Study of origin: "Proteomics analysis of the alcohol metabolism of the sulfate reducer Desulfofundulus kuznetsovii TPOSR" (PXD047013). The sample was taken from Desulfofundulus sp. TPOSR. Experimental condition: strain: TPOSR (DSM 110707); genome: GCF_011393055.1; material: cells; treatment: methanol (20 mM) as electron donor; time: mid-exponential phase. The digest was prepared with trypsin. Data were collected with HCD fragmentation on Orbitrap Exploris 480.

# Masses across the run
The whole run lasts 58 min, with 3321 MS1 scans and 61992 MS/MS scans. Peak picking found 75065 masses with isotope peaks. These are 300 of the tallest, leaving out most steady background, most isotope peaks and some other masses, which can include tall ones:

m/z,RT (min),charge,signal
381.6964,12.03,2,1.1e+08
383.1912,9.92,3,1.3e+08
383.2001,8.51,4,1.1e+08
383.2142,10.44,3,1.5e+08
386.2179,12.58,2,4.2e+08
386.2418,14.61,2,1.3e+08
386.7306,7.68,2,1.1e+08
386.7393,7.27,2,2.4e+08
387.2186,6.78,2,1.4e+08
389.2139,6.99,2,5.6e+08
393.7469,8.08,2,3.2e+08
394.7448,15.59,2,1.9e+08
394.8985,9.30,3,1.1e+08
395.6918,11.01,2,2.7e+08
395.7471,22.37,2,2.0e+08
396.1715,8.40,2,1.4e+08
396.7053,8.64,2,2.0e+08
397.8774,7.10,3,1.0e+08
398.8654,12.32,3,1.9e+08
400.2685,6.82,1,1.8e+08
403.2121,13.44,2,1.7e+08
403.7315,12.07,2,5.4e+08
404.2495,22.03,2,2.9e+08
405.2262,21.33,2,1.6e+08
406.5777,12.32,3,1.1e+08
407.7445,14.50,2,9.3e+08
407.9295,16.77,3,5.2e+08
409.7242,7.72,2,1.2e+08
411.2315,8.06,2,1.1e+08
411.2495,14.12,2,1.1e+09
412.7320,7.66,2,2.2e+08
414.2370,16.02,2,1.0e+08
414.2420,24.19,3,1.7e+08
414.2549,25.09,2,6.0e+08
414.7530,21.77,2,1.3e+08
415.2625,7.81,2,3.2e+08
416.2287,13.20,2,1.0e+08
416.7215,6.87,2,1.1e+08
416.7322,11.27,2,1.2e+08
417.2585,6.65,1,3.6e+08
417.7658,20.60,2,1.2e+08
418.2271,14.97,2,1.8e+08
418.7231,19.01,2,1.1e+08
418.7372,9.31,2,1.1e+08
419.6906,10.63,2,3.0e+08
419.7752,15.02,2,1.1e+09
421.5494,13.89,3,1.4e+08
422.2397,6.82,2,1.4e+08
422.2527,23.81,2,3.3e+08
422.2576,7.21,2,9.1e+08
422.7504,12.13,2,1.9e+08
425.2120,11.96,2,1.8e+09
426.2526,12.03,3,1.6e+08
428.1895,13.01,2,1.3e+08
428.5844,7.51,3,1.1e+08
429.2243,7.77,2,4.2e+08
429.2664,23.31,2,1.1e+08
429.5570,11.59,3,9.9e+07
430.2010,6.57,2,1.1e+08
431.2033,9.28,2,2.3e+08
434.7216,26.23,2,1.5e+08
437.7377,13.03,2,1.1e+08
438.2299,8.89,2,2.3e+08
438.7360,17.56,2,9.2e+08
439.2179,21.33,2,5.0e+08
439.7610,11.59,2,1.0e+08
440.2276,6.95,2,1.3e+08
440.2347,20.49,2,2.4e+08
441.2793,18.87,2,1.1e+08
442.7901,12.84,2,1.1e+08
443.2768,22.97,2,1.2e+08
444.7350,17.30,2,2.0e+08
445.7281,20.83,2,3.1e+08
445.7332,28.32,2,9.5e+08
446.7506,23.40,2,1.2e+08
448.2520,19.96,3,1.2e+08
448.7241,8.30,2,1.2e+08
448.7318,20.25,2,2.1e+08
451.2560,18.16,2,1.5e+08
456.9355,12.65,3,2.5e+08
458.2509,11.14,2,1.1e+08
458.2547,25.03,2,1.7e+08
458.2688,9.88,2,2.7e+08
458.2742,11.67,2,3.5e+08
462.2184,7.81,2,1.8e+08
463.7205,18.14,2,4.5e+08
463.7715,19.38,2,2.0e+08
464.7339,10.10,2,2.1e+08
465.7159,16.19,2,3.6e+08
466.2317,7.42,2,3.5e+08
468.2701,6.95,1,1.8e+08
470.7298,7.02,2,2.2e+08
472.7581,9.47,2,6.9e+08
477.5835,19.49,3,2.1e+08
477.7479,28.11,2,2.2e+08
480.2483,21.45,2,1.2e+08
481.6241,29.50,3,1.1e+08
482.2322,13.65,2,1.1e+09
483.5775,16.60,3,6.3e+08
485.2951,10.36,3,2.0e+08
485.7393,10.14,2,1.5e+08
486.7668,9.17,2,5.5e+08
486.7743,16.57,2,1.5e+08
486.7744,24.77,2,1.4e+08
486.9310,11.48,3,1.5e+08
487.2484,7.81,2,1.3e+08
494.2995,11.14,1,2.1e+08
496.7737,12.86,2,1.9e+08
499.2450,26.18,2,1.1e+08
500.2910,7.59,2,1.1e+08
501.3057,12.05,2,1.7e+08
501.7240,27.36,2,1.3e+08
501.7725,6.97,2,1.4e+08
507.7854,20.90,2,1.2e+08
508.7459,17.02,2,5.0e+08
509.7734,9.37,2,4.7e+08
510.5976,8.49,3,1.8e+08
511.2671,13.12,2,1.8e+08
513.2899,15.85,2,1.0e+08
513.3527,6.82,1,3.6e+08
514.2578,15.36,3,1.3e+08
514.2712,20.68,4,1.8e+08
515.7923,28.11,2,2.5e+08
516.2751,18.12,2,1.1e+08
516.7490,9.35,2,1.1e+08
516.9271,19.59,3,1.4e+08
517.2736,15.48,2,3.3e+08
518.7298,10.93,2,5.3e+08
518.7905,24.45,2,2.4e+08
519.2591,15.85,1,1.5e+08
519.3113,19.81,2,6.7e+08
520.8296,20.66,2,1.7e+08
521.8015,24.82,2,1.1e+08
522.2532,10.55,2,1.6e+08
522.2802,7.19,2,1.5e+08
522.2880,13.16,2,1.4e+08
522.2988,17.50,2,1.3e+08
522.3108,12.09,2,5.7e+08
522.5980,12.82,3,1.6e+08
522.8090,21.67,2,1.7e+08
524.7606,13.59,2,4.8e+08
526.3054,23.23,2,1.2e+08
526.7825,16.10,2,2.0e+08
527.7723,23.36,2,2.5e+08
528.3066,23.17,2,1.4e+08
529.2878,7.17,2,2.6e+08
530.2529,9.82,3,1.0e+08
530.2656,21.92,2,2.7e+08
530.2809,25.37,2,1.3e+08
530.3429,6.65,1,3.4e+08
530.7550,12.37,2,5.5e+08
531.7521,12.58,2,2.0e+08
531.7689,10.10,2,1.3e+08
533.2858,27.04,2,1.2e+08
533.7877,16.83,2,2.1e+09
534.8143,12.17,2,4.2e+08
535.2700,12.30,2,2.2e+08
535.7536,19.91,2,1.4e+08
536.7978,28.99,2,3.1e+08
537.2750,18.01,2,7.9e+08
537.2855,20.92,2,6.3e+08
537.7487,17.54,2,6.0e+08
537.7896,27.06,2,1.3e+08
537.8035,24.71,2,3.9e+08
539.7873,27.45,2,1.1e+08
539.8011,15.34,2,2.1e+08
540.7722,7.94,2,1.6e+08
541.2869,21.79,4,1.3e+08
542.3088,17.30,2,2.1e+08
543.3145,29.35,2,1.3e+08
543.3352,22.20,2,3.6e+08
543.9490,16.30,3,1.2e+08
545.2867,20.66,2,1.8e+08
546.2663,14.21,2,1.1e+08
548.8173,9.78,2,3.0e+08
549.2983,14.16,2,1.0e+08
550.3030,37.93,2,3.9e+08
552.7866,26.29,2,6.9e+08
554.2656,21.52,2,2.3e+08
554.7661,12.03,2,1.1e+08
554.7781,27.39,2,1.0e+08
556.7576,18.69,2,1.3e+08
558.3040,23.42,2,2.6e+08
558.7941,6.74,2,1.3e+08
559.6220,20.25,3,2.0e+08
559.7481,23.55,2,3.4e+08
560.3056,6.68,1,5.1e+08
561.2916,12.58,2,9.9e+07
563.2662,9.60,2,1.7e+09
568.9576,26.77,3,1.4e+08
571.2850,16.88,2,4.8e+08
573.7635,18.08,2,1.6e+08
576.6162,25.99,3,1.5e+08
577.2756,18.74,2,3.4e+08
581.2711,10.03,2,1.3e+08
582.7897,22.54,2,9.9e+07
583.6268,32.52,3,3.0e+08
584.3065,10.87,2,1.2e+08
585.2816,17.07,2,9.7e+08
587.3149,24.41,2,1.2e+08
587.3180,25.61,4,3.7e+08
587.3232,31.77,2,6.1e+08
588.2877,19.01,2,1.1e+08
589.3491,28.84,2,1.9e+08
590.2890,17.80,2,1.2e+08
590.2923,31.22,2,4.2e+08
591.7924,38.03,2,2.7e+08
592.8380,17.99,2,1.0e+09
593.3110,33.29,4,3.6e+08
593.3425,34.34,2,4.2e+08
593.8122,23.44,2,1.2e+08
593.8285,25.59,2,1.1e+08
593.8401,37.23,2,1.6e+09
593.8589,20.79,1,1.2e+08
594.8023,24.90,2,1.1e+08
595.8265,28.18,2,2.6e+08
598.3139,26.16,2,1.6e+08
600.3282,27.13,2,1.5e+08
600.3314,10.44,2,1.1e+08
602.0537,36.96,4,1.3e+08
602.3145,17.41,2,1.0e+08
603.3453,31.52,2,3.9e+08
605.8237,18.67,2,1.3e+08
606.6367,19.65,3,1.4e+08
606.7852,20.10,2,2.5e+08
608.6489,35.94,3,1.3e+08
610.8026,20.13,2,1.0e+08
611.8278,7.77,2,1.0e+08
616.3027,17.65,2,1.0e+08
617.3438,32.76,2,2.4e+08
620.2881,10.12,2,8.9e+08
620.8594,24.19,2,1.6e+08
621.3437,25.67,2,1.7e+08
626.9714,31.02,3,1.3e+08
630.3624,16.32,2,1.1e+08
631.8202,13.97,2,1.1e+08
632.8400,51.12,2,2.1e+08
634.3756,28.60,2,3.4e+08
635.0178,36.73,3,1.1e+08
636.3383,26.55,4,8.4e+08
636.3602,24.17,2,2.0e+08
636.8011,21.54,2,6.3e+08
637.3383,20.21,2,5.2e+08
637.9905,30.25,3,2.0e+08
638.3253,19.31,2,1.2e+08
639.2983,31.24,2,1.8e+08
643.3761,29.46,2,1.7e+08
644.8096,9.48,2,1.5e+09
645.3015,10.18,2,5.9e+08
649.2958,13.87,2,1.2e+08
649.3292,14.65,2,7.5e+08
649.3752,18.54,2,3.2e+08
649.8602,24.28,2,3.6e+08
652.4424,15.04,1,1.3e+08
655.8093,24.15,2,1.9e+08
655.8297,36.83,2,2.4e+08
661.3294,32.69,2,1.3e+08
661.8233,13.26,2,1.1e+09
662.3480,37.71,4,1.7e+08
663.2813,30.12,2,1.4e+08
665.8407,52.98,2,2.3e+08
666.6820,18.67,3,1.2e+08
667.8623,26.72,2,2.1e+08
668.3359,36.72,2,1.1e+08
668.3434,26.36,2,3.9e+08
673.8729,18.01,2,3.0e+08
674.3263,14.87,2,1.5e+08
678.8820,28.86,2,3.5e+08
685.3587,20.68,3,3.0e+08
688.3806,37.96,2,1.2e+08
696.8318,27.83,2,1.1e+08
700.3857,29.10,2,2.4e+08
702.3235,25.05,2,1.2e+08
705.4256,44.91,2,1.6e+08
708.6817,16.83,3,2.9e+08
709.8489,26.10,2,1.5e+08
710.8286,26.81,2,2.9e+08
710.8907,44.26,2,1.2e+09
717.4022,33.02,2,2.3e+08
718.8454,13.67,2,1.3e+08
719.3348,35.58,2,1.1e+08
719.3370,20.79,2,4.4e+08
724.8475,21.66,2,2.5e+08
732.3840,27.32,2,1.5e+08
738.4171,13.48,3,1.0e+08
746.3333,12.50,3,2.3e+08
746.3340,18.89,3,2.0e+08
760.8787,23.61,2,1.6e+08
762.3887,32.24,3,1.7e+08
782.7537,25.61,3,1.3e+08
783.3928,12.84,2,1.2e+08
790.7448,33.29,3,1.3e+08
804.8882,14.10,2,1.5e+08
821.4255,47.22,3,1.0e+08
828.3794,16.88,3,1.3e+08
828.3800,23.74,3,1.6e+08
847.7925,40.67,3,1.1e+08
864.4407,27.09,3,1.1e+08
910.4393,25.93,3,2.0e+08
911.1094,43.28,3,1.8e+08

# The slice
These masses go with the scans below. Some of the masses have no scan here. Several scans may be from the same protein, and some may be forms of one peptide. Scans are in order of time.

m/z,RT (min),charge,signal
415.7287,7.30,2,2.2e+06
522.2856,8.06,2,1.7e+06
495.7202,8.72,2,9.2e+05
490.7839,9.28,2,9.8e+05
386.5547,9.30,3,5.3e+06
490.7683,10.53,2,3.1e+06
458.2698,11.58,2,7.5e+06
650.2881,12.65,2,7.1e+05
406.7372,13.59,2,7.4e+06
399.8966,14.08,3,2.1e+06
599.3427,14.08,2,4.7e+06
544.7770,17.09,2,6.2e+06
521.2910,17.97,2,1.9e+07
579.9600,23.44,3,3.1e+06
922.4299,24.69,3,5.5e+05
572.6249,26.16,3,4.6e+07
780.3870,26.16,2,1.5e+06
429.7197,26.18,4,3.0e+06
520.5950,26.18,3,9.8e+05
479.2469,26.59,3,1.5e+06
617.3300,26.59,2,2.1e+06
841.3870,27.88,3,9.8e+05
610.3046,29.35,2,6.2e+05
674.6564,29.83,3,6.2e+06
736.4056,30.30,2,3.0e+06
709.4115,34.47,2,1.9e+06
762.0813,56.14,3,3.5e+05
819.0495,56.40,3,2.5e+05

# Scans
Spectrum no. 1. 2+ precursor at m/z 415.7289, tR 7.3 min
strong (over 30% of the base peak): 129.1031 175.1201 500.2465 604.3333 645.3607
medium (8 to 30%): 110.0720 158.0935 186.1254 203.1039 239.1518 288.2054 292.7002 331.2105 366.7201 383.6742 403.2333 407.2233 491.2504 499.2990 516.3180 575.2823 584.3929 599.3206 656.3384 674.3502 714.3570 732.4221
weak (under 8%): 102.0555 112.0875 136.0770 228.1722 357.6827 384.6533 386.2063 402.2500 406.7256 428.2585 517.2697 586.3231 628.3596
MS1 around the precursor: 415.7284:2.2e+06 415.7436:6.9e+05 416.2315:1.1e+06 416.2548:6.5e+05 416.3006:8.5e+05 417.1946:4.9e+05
Ranked matches:
1. VREDVGR | probable
Interpreted peaks: y1 175.1201, y3 331.2105, y5 575.2823, b4 500.2465, b5 599.3206, b6 656.3384, y1-NH3 158.0935, y6-NH3 714.3570, y6-NH3++ 357.6827, b2-NH3 239.1518, precursor-H2O++ 406.7256, immonium E 102.0555, immonium R-NH3 112.0875

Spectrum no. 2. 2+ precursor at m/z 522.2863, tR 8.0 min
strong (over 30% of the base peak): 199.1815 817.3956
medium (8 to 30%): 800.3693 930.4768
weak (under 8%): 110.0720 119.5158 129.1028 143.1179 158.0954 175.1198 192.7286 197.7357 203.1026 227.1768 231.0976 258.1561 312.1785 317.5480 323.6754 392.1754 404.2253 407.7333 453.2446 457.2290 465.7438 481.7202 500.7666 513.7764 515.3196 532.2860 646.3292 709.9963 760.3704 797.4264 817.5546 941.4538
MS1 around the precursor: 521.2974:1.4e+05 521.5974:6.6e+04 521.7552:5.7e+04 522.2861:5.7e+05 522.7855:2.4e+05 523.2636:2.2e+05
Ranked matches:
1. IIGNNQTQR | secure
Interpreted peaks: y1 175.1198, y3 404.2253, y4 532.2860, y5 646.3292, y6 760.3704, y7 817.3956, y8 930.4768, y8++ 465.7438, b2 227.1768, y1-NH3 158.0954, y7-NH3 800.3693, y8-NH3++ 457.2290, a2 199.1815, precursor-NH3++ 513.7764

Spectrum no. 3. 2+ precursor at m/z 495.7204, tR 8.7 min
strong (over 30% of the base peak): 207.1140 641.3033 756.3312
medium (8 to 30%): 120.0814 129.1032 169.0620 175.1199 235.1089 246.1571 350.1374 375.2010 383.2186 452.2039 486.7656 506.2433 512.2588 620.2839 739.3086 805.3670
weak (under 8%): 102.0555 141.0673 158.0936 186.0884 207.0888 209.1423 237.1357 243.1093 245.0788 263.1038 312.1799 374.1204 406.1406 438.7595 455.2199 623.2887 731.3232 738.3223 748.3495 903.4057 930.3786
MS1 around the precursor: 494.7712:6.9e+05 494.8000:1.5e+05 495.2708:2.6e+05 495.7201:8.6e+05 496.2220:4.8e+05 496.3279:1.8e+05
Ranked matches:
1. SFDEEAHR | secure
Interpreted peaks: y1 175.1199, y2 312.1799, y3 383.2186, y4 512.2588, y5 641.3033, y6 756.3312, y7 903.4057, y7++ 452.2039, b2 235.1089, b3 350.1374, y1-NH3 158.0936, y5-H2O 623.2887, y6-H2O 738.3223, y6-NH3 739.3086, a2 207.1140, internal-DE 245.0788, internal-FD 263.1038, internal-DEE 374.1204, immonium E 102.0555, immonium F 120.0814

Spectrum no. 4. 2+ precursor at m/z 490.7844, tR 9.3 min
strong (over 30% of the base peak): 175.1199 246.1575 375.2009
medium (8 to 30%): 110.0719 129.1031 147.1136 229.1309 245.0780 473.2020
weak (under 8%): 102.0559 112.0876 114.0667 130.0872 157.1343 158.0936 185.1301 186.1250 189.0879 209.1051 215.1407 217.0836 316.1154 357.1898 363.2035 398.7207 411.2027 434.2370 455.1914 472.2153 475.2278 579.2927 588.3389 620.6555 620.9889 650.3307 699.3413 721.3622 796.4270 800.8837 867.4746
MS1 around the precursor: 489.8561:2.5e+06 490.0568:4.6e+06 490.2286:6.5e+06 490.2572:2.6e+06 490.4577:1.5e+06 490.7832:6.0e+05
Ranked matches:
1. IAAHAADIAK | secure
Interpreted peaks: y1 147.1136, y6 588.3389, y7++ 363.2035, y8++ 398.7207, y9 867.4746, y9++ 434.2370, b2 185.1301, b7 650.3307, y1-H2O 129.1031, y1-NH3 130.0872, a2 157.1343, immonium H 110.0719

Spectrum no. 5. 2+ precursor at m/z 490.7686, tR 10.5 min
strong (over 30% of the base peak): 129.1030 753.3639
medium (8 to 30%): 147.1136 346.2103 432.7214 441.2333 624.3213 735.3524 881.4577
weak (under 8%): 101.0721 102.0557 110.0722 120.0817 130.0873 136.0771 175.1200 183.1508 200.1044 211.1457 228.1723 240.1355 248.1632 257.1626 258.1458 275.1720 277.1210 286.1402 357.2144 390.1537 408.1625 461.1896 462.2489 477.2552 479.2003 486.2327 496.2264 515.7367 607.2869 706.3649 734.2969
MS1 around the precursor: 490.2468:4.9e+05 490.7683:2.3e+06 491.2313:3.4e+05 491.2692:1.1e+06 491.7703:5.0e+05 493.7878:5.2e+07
Ranked matches:
1. VKEFMAQK | secure
Interpreted peaks: y1 147.1136, y2 275.1720, y3 346.2103, y4 477.2552, y5 624.3213, y6 753.3639, y7 881.4577, y7++ 441.2333, b2 228.1723, b3 357.2144, b6 706.3649, y1-H2O 129.1030, y1-NH3 130.0873, y2-H2O 257.1626, y2-NH3 258.1458, y5-NH3 607.2869, y6-H2O 735.3524, y7-NH3++ 432.7214, b2-NH3 211.1457, internal-AQ 200.1044, internal-EF 277.1210, internal-EFM 408.1625, internal-EFMA 479.2003, immonium Q 101.0721, immonium E 102.0557, immonium F 120.0817

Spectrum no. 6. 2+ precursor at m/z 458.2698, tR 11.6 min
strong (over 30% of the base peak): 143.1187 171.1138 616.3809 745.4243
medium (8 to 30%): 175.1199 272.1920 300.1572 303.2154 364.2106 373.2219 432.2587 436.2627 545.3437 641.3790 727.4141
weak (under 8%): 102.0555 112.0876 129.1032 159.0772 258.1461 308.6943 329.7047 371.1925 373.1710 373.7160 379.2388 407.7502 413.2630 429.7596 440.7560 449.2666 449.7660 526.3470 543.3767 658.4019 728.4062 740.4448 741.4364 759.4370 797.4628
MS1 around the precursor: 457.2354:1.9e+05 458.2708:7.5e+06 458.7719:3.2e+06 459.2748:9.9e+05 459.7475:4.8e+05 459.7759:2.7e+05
Ranked matches:
1. GIEAIEKR | secure
Interpreted peaks: y1 175.1199, y2 303.2154, y3 432.2587, y4 545.3437, y5 616.3809, y5++ 308.6943, y6 745.4243, y7++ 429.7596, b2 171.1138, b3 300.1572, b4 371.1925, y6-H2O 727.4141, y6-H2O++ 364.2106, a2 143.1187, precursor-H2O++ 449.2666, internal-EK 258.1461, immonium E 102.0555, immonium R-NH3 112.0876, precursor-H2O++ 13C 449.7660

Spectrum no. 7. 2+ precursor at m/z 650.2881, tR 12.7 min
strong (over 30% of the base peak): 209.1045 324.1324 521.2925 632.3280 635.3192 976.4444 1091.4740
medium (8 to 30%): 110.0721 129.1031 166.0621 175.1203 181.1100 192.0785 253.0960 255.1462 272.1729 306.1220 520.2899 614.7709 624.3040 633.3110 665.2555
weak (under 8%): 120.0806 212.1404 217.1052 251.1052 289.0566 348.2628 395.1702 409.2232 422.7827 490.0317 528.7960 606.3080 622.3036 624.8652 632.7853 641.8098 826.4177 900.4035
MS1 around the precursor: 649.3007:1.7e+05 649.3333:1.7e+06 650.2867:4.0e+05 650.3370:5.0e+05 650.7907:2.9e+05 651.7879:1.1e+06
Ranked matches:
1. AHDPEDPEFSR | secure
Interpreted peaks: y1 175.1203, y3 409.2232, y5 635.3192, y8 976.4444, y9 1091.4740, y10++ 614.7709, b2 209.1045, b3 324.1324, b6 665.2555, b3-H2O 306.1220, a2 181.1100, internal-HD 253.0960, immonium H 110.0721, immonium F 120.0806

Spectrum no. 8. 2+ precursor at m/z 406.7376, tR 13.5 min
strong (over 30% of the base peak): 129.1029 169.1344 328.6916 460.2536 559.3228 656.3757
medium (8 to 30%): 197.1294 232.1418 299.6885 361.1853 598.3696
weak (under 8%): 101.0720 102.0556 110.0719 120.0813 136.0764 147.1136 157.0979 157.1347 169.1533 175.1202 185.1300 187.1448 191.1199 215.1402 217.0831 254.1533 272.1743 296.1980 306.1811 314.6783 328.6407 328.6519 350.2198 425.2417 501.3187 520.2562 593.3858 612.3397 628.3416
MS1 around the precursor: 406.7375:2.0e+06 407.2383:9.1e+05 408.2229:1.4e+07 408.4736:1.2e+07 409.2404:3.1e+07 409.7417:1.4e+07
Ranked matches:
1. GVPVVEGR | secure
Interpreted peaks: y1 175.1202, y2 232.1418, y3 361.1853, y4 460.2536, y5 559.3228, y6 656.3757, y6++ 328.6916, b2 157.0979, b3 254.1533, a2 129.1029, internal-VP-CO 169.1344, internal-VP 197.1294, internal-VPV 296.1980, internal-PVVE 425.2417, immonium E 102.0556

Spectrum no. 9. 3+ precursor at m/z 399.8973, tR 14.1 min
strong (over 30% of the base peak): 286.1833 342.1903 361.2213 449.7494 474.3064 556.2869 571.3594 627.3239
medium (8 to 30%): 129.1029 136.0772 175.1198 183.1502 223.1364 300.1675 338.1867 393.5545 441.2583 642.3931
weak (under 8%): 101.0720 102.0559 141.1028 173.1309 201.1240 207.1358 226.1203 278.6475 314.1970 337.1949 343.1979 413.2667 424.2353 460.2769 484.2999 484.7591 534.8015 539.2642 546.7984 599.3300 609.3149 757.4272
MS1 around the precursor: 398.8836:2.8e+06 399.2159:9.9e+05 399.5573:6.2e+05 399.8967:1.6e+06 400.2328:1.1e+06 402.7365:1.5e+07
Ranked matches:
1. RGQVDAPLSVR | secure
Interpreted peaks: y1 175.1198, y3 361.2213, y4 474.3064, y5 571.3594, y5++ 286.1833, y6 642.3931, y7 757.4272, b3 342.1903, b4 441.2583, b5 556.2869, b5++ 278.6475, b6 627.3239, b4-NH3 424.2353, b5-NH3 539.2642, b6-H2O 609.3149, a3 314.1970, a4 413.2667, a6 599.3300, internal-LS-CO 173.1309, internal-LS 201.1240, immonium Q 101.0720

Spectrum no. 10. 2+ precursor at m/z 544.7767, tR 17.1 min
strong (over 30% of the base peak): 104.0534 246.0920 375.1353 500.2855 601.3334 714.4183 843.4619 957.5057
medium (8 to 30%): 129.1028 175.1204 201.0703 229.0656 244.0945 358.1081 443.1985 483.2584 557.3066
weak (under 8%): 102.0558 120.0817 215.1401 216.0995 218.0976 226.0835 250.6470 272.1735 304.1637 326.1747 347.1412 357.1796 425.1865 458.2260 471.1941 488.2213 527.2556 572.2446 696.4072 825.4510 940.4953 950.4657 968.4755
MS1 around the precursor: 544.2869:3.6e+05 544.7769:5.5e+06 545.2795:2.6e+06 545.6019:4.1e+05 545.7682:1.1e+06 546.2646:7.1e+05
Ranked matches:
1. MNELTPVER | secure
Interpreted peaks: y1 175.1204, y2 304.1637, y4 500.2855, y4++ 250.6470, y5 601.3334, y6 714.4183, y7 843.4619, y8 957.5057, b2 246.0920, b3 375.1353, b4 488.2213, y4-NH3 483.2584, y6-H2O 696.4072, y7-H2O 825.4510, b2-NH3 229.0656, b3-NH3 358.1081, b4-NH3 471.1941, b5-NH3 572.2446, a2 218.0976, a3 347.1412, internal-LT 215.1401, internal-NE-CO 216.0995, internal-NE-H2O 226.0835, internal-NE 244.0945, internal-PVE 326.1747, internal-NEL 357.1796, internal-NELT 458.2260, immonium E 102.0558, immonium M 104.0534

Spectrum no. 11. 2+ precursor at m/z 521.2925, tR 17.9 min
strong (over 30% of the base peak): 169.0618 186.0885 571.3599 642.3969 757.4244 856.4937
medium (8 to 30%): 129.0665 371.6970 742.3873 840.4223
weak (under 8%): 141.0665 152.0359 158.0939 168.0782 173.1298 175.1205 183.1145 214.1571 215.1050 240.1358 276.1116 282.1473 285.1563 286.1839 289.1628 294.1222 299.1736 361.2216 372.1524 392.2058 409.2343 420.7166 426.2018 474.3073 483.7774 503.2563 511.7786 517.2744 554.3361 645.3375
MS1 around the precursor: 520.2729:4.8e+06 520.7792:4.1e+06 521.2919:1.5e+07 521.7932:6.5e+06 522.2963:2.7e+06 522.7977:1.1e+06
Relative to scan 9, this peptide measures about 156.10 Da lighter. Shared peaks include that scan's y1, y3, y4, y5, y5++, y6 and y7. Moved by the same mass: scan 9's b3 to 186.0885 (b2 here), b4 to 285.1563 (b3 here).
Ranked matches:
1. GQVDAPLSVR | secure
Interpreted peaks: y1 175.1205, y3 361.2216, y4 474.3073, y5 571.3599, y5++ 286.1839, y6 642.3969, y7 757.4244, y8 856.4937, b2 186.0885, b3 285.1563, y5-NH3 554.3361, y9-H2O++ 483.7774, b2-H2O 168.0782, b2-NH3 169.0618, a2 158.0939, internal-VD 215.1050

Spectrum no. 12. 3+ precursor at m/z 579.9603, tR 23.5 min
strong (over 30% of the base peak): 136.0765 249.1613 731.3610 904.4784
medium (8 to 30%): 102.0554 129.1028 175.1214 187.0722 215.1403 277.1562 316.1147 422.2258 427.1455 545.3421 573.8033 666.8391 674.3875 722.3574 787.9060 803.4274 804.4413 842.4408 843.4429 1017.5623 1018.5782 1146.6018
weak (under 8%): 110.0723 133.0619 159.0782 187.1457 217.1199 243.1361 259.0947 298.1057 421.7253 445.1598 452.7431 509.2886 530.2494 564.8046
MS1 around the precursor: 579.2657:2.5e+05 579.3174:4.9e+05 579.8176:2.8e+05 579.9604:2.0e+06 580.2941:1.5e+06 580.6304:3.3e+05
Ranked matches:
1. YLEGEELTEEEIKR | secure
Interpreted peaks: y1 175.1214, y4 545.3421, y5 674.3875, y6 803.4274, y7 904.4784, y7++ 452.7431, y8 1017.5623, y8++ 509.2886, y9 1146.6018, y9++ 573.8033, y11++ 666.8391, y12++ 731.3610, y13++ 787.9060, b2 277.1562, y9-H2O++ 564.8046, y12-H2O++ 722.3574, a2 249.1613, internal-EG-CO 159.0782, internal-EG 187.0722, internal-LT-CO 187.1457, internal-LT 215.1403, internal-LE 243.1361, internal-EE 259.0947, internal-EGE-H2O 298.1057, internal-EGE 316.1147, internal-EGEE 445.1598, immonium E 102.0554, immonium Y 136.0765

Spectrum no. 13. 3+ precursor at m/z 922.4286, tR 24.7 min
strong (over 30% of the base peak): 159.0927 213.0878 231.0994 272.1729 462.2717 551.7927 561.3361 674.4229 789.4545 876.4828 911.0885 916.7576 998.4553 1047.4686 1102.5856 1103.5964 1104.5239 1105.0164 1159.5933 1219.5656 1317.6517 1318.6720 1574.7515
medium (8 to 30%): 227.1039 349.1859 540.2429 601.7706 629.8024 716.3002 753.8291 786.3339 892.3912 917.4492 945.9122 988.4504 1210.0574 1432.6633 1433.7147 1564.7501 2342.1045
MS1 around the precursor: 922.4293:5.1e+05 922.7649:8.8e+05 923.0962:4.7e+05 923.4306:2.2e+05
Ranked matches:
1. ETVNNPHSHWMDGTGPESDIVISSR | secure
Interpreted peaks: y3 349.1859, y4 462.2717, y5 561.3361, y6 674.4229, y7 789.4545, y8 876.4828, y10 1102.5856, y10++ 551.7927, y11 1159.5933, y13 1317.6517, y14 1432.6633, y20++ 1104.5239, b2 231.0994, b10++ 601.7706, y19-NH3++ 1047.4686, y22-NH3++ 1210.0574, b2-H2O 213.0878, b5-H2O 540.2429, b9-H2O 998.4553, b12-NH3++ 716.3002, precursor-NH3+++ 916.7576, internal-PE 227.1039, immonium W 159.0927, y10 13C 1103.5964

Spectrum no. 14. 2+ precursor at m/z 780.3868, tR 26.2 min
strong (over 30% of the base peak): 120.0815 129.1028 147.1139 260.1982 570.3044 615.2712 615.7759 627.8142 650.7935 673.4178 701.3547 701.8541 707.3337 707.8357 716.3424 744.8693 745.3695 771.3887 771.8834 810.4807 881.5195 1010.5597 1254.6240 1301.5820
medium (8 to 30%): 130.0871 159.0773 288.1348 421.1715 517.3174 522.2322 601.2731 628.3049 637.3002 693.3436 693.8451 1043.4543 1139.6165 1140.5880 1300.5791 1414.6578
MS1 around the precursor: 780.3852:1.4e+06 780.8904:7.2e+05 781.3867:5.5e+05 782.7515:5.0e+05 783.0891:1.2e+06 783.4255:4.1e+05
Ranked matches:
1. ASFDEEAHRWALK | secure
Interpreted peaks: y1 147.1139, y2 260.1982, y4 517.3174, y5 673.4178, y6 810.4807, y7 881.5195, y8 1010.5597, y9 1139.6165, y9++ 570.3044, y10 1254.6240, y10++ 627.8142, y11++ 701.3547, y12++ 744.8693, b2 159.0773, b4 421.1715, b9 1043.4543, b9++ 522.2322, b10++ 615.2712, b11 1300.5791, b11++ 650.7935, b12++ 707.3337, y1-H2O 129.1028, y1-NH3 130.0871, b3-H2O 288.1348, precursor-H2O++ 771.3887, precursor-NH3++ 771.8834, immonium F 120.0815, b10++ 13C 615.7759, y11++ 13C 701.8541, b12++ 13C 707.8357, y12++ 13C 745.3695, b11 13C 1301.5820

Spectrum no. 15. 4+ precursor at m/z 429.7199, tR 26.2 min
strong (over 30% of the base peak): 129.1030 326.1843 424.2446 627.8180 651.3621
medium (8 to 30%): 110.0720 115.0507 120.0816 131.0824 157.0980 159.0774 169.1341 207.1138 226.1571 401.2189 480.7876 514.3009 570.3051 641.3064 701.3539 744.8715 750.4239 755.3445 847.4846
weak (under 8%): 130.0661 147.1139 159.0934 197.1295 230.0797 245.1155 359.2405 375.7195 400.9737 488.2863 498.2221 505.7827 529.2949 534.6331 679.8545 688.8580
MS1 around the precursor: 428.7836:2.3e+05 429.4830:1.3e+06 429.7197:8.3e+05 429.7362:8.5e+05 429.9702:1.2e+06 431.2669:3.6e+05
Against scan 14, the neutral mass is about 156.09 Da heavier. The two peak together, so the shorter may have broken off the longer in the ion source. The peaks in common include that scan's y1, y9++, y10++, y11++ and y12++.
Ranked matches:
1. GVASFDEEAHRWALK | secure
Interpreted peaks: y1 147.1139, y8++ 505.7827, y9++ 570.3051, y10++ 627.8180, y11++ 701.3539, y12++ 744.8715, b2 157.0980, a2 129.1030, internal-AS-CO 131.0824, internal-AS 159.0774, immonium H 110.0720, immonium F 120.0816, immonium W 159.0934

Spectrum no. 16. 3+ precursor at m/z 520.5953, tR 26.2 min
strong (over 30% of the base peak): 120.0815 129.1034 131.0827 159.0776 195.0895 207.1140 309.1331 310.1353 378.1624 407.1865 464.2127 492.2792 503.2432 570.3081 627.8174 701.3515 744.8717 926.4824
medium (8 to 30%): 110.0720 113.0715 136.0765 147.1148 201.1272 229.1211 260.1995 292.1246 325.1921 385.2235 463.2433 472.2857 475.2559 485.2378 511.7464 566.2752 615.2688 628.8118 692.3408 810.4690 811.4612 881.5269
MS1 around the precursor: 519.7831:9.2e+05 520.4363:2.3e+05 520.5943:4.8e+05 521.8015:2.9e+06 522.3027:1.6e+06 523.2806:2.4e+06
Same neutral mass as scan 14, in a different charge state and at about the same time. The peaks in common include that scan's y1, y2, y6, y7, y9++, y10++, y11++ and y12++.
Ranked matches:
1. ASFDEEAHRWALK | secure
Interpreted peaks: y1 147.1148, y2 260.1995, y6 810.4690, y7 881.5269, y9++ 570.3081, y10++ 627.8174, y11++ 701.3515, y12++ 744.8717, b2 159.0776, b10++ 615.2688, y1-H2O 129.1034, y11-H2O++ 692.3408, a2 131.0827, immonium H 110.0720, immonium F 120.0815

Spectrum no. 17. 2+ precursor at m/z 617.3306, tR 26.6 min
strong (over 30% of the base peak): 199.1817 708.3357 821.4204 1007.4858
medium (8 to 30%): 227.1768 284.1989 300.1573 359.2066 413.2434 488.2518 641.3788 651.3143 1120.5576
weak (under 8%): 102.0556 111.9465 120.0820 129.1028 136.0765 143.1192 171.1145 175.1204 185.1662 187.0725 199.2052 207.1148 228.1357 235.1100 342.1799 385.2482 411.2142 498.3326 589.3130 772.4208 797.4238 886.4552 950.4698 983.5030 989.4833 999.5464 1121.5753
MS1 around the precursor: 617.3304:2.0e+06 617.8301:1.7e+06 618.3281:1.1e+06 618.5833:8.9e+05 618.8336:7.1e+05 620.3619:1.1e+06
Ranked matches:
1. LLGELGYEPSR | secure
Interpreted peaks: y1 175.1204, y3 359.2066, y4 488.2518, y5 651.3143, y6 708.3357, y7 821.4204, y7++ 411.2142, y8 950.4698, y9 1007.4858, b2 227.1768, b3 284.1989, b4 413.2434, y3-NH3 342.1799, y9-H2O 989.4833, a2 199.1817, a4 385.2482, internal-LG-CO 143.1192, internal-LG 171.1145, internal-GE 187.0725, internal-LGE 300.1573, immonium E 102.0556, immonium Y 136.0765

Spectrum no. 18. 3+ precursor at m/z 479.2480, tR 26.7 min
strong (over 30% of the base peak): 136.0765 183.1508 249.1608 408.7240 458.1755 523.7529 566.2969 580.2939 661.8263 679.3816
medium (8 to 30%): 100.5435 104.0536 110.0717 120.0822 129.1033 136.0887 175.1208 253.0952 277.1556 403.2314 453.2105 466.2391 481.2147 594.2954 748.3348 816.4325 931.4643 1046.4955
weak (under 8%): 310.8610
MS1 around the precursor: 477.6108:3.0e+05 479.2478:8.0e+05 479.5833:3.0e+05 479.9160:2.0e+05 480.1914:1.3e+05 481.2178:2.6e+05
Ranked matches:
1. IYLDDHLYVER | secure
Interpreted peaks: y1 175.1208, y3 403.2314, y4 566.2969, y5 679.3816, y6 816.4325, y6++ 408.7240, y7 931.4643, y7++ 466.2391, y8 1046.4955, y8++ 523.7529, y9++ 580.2939, y10++ 661.8263, b2 277.1556, a2 249.1608, internal-DH 253.0952, immonium H 110.0717, immonium Y 136.0765

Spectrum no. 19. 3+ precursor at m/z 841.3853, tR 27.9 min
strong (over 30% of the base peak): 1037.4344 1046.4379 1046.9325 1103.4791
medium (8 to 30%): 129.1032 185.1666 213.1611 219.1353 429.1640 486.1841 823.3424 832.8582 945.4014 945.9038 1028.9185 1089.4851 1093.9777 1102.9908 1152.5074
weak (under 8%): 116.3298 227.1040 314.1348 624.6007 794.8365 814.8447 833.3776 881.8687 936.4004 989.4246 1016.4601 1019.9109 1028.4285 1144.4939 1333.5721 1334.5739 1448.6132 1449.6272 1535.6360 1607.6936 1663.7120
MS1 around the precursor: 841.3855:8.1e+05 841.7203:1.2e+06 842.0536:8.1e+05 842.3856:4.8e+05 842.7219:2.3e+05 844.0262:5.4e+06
Ranked matches:
1. ETVNNPHSHWMDGTGPESDIVIS | probable
Interpreted peaks: y2 219.1353, b9 1016.4601, b11 1333.5721, b12 1448.6132, b15 1663.7120, b17++ 945.4014, b19++ 1046.4379, b20++ 1102.9908, b21++ 1152.5074, b14-H2O++ 794.8365, b15-H2O++ 823.3424, b17-H2O++ 936.4004, b19-H2O++ 1037.4344, b20-H2O++ 1093.9777, internal-PES 314.1348, internal-PESD 429.1640, b17++ 13C 945.9038, b19++ 13C 1046.9325, b11 13C 1334.5739, b12 13C 1449.6272

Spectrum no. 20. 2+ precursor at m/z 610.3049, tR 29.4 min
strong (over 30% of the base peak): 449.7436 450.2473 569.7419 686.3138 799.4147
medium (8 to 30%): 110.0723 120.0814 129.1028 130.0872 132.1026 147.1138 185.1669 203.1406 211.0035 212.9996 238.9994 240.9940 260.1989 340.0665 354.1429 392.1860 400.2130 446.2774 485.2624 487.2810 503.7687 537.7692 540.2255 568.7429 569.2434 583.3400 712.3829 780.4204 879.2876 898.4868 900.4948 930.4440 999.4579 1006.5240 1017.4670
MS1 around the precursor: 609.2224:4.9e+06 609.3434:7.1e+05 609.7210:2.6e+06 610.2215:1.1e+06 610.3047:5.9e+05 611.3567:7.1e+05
Ranked matches:
1. VARDDEPFSAL | secure
Interpreted peaks: y1 132.1026, y2 203.1406, b6 686.3138, b7++ 392.1860, b8 930.4440, b9 1017.4670, b9-H2O 999.4579, immonium F 120.0814

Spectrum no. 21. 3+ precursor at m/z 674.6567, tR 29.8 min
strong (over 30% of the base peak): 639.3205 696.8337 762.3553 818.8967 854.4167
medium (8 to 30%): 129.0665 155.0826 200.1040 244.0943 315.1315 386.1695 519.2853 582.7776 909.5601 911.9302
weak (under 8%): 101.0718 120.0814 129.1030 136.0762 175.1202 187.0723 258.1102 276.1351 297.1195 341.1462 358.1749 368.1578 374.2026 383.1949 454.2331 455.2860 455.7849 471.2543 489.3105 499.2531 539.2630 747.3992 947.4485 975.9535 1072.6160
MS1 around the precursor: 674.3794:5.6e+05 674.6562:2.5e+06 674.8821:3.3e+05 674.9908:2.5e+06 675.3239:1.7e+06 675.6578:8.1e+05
Ranked matches:
1. AGADAIMDLSTGGDIDGMRR | secure
Interpreted peaks: y1 175.1202, y4 519.2853, y6 747.3992, y6++ 374.2026, y10++ 539.2630, y11++ 582.7776, y12++ 639.3205, y13++ 696.8337, y14++ 762.3553, y15++ 818.8967, y16++ 854.4167, y17++ 911.9302, y18++ 947.4485, y19++ 975.9535, b2 129.0665, b3 200.1040, b4 315.1315, b5 386.1695, b6 499.2531, b4-H2O 297.1195, b5-H2O 368.1578, a2 101.0718, a5 358.1749, internal-AD 187.0723, internal-GAD 244.0943, internal-ADA 258.1102

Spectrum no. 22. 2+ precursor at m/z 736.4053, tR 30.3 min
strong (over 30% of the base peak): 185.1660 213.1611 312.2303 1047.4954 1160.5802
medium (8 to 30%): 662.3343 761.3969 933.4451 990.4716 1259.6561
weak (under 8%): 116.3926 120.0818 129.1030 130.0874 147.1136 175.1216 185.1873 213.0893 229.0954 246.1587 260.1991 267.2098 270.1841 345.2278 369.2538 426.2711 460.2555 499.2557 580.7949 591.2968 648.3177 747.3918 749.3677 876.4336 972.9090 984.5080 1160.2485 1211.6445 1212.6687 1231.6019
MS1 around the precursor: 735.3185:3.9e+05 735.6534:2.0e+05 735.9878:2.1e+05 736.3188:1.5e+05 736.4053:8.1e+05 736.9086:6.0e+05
Ranked matches:
1. VIVIGGGDVAMDVAR | secure
Interpreted peaks: y1 175.1216, y2 246.1587, y3 345.2278, y4 460.2555, y5 591.2968, y6 662.3343, y7 761.3969, y8 876.4336, y9 933.4451, y10 990.4716, y11 1047.4954, y12 1160.5802, y12++ 580.7949, y13 1259.6561, b2 213.1611, b3 312.2303, a2 185.1660, internal-VIG 270.1841

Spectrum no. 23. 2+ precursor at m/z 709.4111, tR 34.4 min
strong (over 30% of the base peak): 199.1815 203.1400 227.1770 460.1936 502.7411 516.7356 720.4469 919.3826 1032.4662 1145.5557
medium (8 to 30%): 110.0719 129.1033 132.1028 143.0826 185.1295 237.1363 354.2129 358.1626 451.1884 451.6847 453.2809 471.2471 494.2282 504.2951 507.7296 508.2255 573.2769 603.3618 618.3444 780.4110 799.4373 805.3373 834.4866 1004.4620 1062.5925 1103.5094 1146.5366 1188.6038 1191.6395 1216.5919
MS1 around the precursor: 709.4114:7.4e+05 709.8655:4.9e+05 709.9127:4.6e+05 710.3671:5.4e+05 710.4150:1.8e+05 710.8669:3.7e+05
Ranked matches:
1. ILEDLNPAVVHVV | secure
Interpreted peaks: y3 354.2129, y4 453.2809, y7 720.4469, y8 834.4866, y10 1062.5925, y11 1191.6395, b2 227.1770, b4 471.2471, a2 199.1815, internal-LED 358.1626, internal-PAVVH 504.2951, internal-PAVVHV 603.3618, immonium H 110.0719

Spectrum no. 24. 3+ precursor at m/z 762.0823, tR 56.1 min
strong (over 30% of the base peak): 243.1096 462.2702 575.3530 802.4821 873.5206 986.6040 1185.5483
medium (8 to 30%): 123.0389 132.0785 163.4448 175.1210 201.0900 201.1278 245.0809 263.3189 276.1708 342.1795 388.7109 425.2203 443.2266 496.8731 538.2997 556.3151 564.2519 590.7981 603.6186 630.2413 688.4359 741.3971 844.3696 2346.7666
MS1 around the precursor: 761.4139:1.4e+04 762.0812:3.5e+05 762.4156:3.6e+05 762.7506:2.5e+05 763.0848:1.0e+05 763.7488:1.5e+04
Ranked matches:
1. NQVTLGQAEEDIIANLISVTR | secure
Interpreted peaks: y1 175.1210, y2 276.1708, y4 462.2702, y5 575.3530, y6 688.4359, y7 802.4821, y8 873.5206, y9 986.6040, b2 243.1096, b3 342.1795, b4 443.2266, b5 556.3151, b7 741.3971, b11 1185.5483, b4-H2O 425.2203, b5-H2O 538.2997, internal-AE 201.0900

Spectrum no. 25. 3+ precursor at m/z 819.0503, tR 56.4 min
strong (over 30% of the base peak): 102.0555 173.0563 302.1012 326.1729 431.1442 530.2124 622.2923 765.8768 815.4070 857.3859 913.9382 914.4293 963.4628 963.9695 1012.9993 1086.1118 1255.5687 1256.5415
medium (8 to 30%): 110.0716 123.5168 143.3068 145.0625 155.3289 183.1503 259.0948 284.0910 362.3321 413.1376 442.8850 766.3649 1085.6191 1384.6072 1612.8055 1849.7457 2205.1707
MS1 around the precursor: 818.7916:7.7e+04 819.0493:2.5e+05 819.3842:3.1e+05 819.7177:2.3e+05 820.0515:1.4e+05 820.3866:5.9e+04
Ranked matches:
1. DGEEVVITDLEHMLDHPLDMF | probable
Interpreted peaks: y5 622.2923, y10 1255.5687, y11 1384.6072, y14++ 857.3859, y15++ 913.9382, y16++ 963.4628, y17++ 1012.9993, b2 173.0563, b3 302.1012, b4 431.1442, b5 530.2124, b3-H2O 284.0910, b4-H2O 413.1376, a2 145.0625, internal-EE 259.0948, internal-PLD 326.1729, immonium E 102.0555, immonium H 110.0716, y16++ 13C 963.9695

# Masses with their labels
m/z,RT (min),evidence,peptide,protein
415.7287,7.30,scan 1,VREDVGR,NADPH-dependent glutamate synthase beta chain (A0A1M6B2G6)
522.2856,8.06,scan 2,IIGNNQTQR,Cobalt-precorrin 3 C17-methyltransferase (A0A1M6DKQ3)
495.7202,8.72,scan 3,SFDEEAHR,Nicotinamidase/pyrazinamidase (A0A1M6DL03)
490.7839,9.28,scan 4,IAAHAADIAK,Phosphomethylpyrimidine synthase (A0A1M6M783)
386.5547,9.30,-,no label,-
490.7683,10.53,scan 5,VKEFMAQK,Nicotinamidase/pyrazinamidase (A0A1M6DL03)
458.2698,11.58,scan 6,GIEAIEKR,Phosphomethylpyrimidine synthase (A0A1M6M783)
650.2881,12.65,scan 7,AHDPEDPEFSR,Nicotinamidase/pyrazinamidase (A0A1M6DL03)
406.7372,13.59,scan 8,GVPVVEGR,NADPH-dependent glutamate synthase beta chain (A0A1M6B2G6)
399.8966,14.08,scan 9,RGQVDAPLSVR,NADPH-dependent glutamate synthase beta chain (A0A1M6B2G6)
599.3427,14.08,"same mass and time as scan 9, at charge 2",RGQVDAPLSVR,NADPH-dependent glutamate synthase beta chain (A0A1M6B2G6)
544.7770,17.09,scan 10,MNELTPVER,mcsB
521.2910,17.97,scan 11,GQVDAPLSVR,NADPH-dependent glutamate synthase beta chain (A0A1M6B2G6)
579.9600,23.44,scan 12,YLEGEELTEEEIKR,fusA
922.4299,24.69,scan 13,ETVNNPHSHWMDGTGPESDIVISSR,mcsB
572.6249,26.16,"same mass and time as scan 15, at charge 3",GVASFDEEAHRWALK,Nicotinamidase/pyrazinamidase (A0A1M6DL03)
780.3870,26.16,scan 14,ASFDEEAHRWALK,Nicotinamidase/pyrazinamidase (A0A1M6DL03)
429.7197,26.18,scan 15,GVASFDEEAHRWALK,Nicotinamidase/pyrazinamidase (A0A1M6DL03)
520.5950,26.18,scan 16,ASFDEEAHRWALK,Nicotinamidase/pyrazinamidase (A0A1M6DL03)
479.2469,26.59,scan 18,IYLDDHLYVER,"Cof subfamily of IIB subfamily of haloacid dehalogenase superfamily/HAD-superfamily hydrolase, subfamily IIB (A0A1M6C419)"
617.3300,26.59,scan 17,LLGELGYEPSR,NADPH-dependent glutamate synthase beta chain (A0A1M6B2G6)
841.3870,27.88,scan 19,ETVNNPHSHWMDGTGPESDIVIS,mcsB
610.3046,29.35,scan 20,VARDDEPFSAL,fusA
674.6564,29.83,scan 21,AGADAIMDLSTGGDIDGMRR,Phosphomethylpyrimidine synthase (A0A1M6M783)
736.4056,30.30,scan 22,VIVIGGGDVAMDVAR,NADPH-dependent glutamate synthase beta chain (A0A1M6B2G6)
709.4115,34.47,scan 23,ILEDLNPAVVHVV,Nicotinamidase/pyrazinamidase (A0A1M6DL03)
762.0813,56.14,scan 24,NQVTLGQAEEDIIANLISVTR,mcsB
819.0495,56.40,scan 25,DGEEVVITDLEHMLDHPLDMF,Cobalt-precorrin 3 C17-methyltransferase (A0A1M6DKQ3)

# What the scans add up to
- Scans 1, 8, 9, 11, 17 and 22: 6 peptides of NADPH-dependent glutamate synthase beta chain (SAMN02745219_00284, A0A1M6B2G6, Desulfofundulus thermosubterraneus). These scans cover residues 61-71, 150-156, 230-244, 494-501 and 639-649 of its 678 residues.
- Scans 2 and 25: 2 peptides of Cobalt-precorrin 3 C17-methyltransferase (SAMN02745219_00950, A0A1M6DKQ3, Desulfofundulus thermosubterraneus). These scans cover residues 195-215 and 219-227 of its 240 residues.
- Scans 3, 5, 7, 14, 15, 16 and 23: 6 peptides of Nicotinamidase/pyrazinamidase (SAMN02745219_00961, A0A1M6DL03, Desulfofundulus thermosubterraneus). These scans cover residues 39-46, 55-65, 112-124 and 152-166 of its 177 residues.
- Scans 4, 6 and 21: 3 peptides of Phosphomethylpyrimidine synthase (SAMN02745219_03345, A0A1M6M783, Desulfofundulus thermosubterraneus). These scans cover residues 89-108, 127-134 and 351-360 of its 424 residues.
- Scans 10, 13, 19 and 24: 4 peptides of Protein-arginine kinase (mcsB, A0A1M6JZ25, Desulfofundulus thermosubterraneus). These scans cover residues 5-29, 78-86 and 227-247 of its 357 residues.
- Scans 12 and 20: 2 peptides of Elongation factor G (fusA, A0A1M6LYS9, Desulfofundulus thermosubterraneus). These scans cover residues 229-242 and 301-311 of its 691 residues.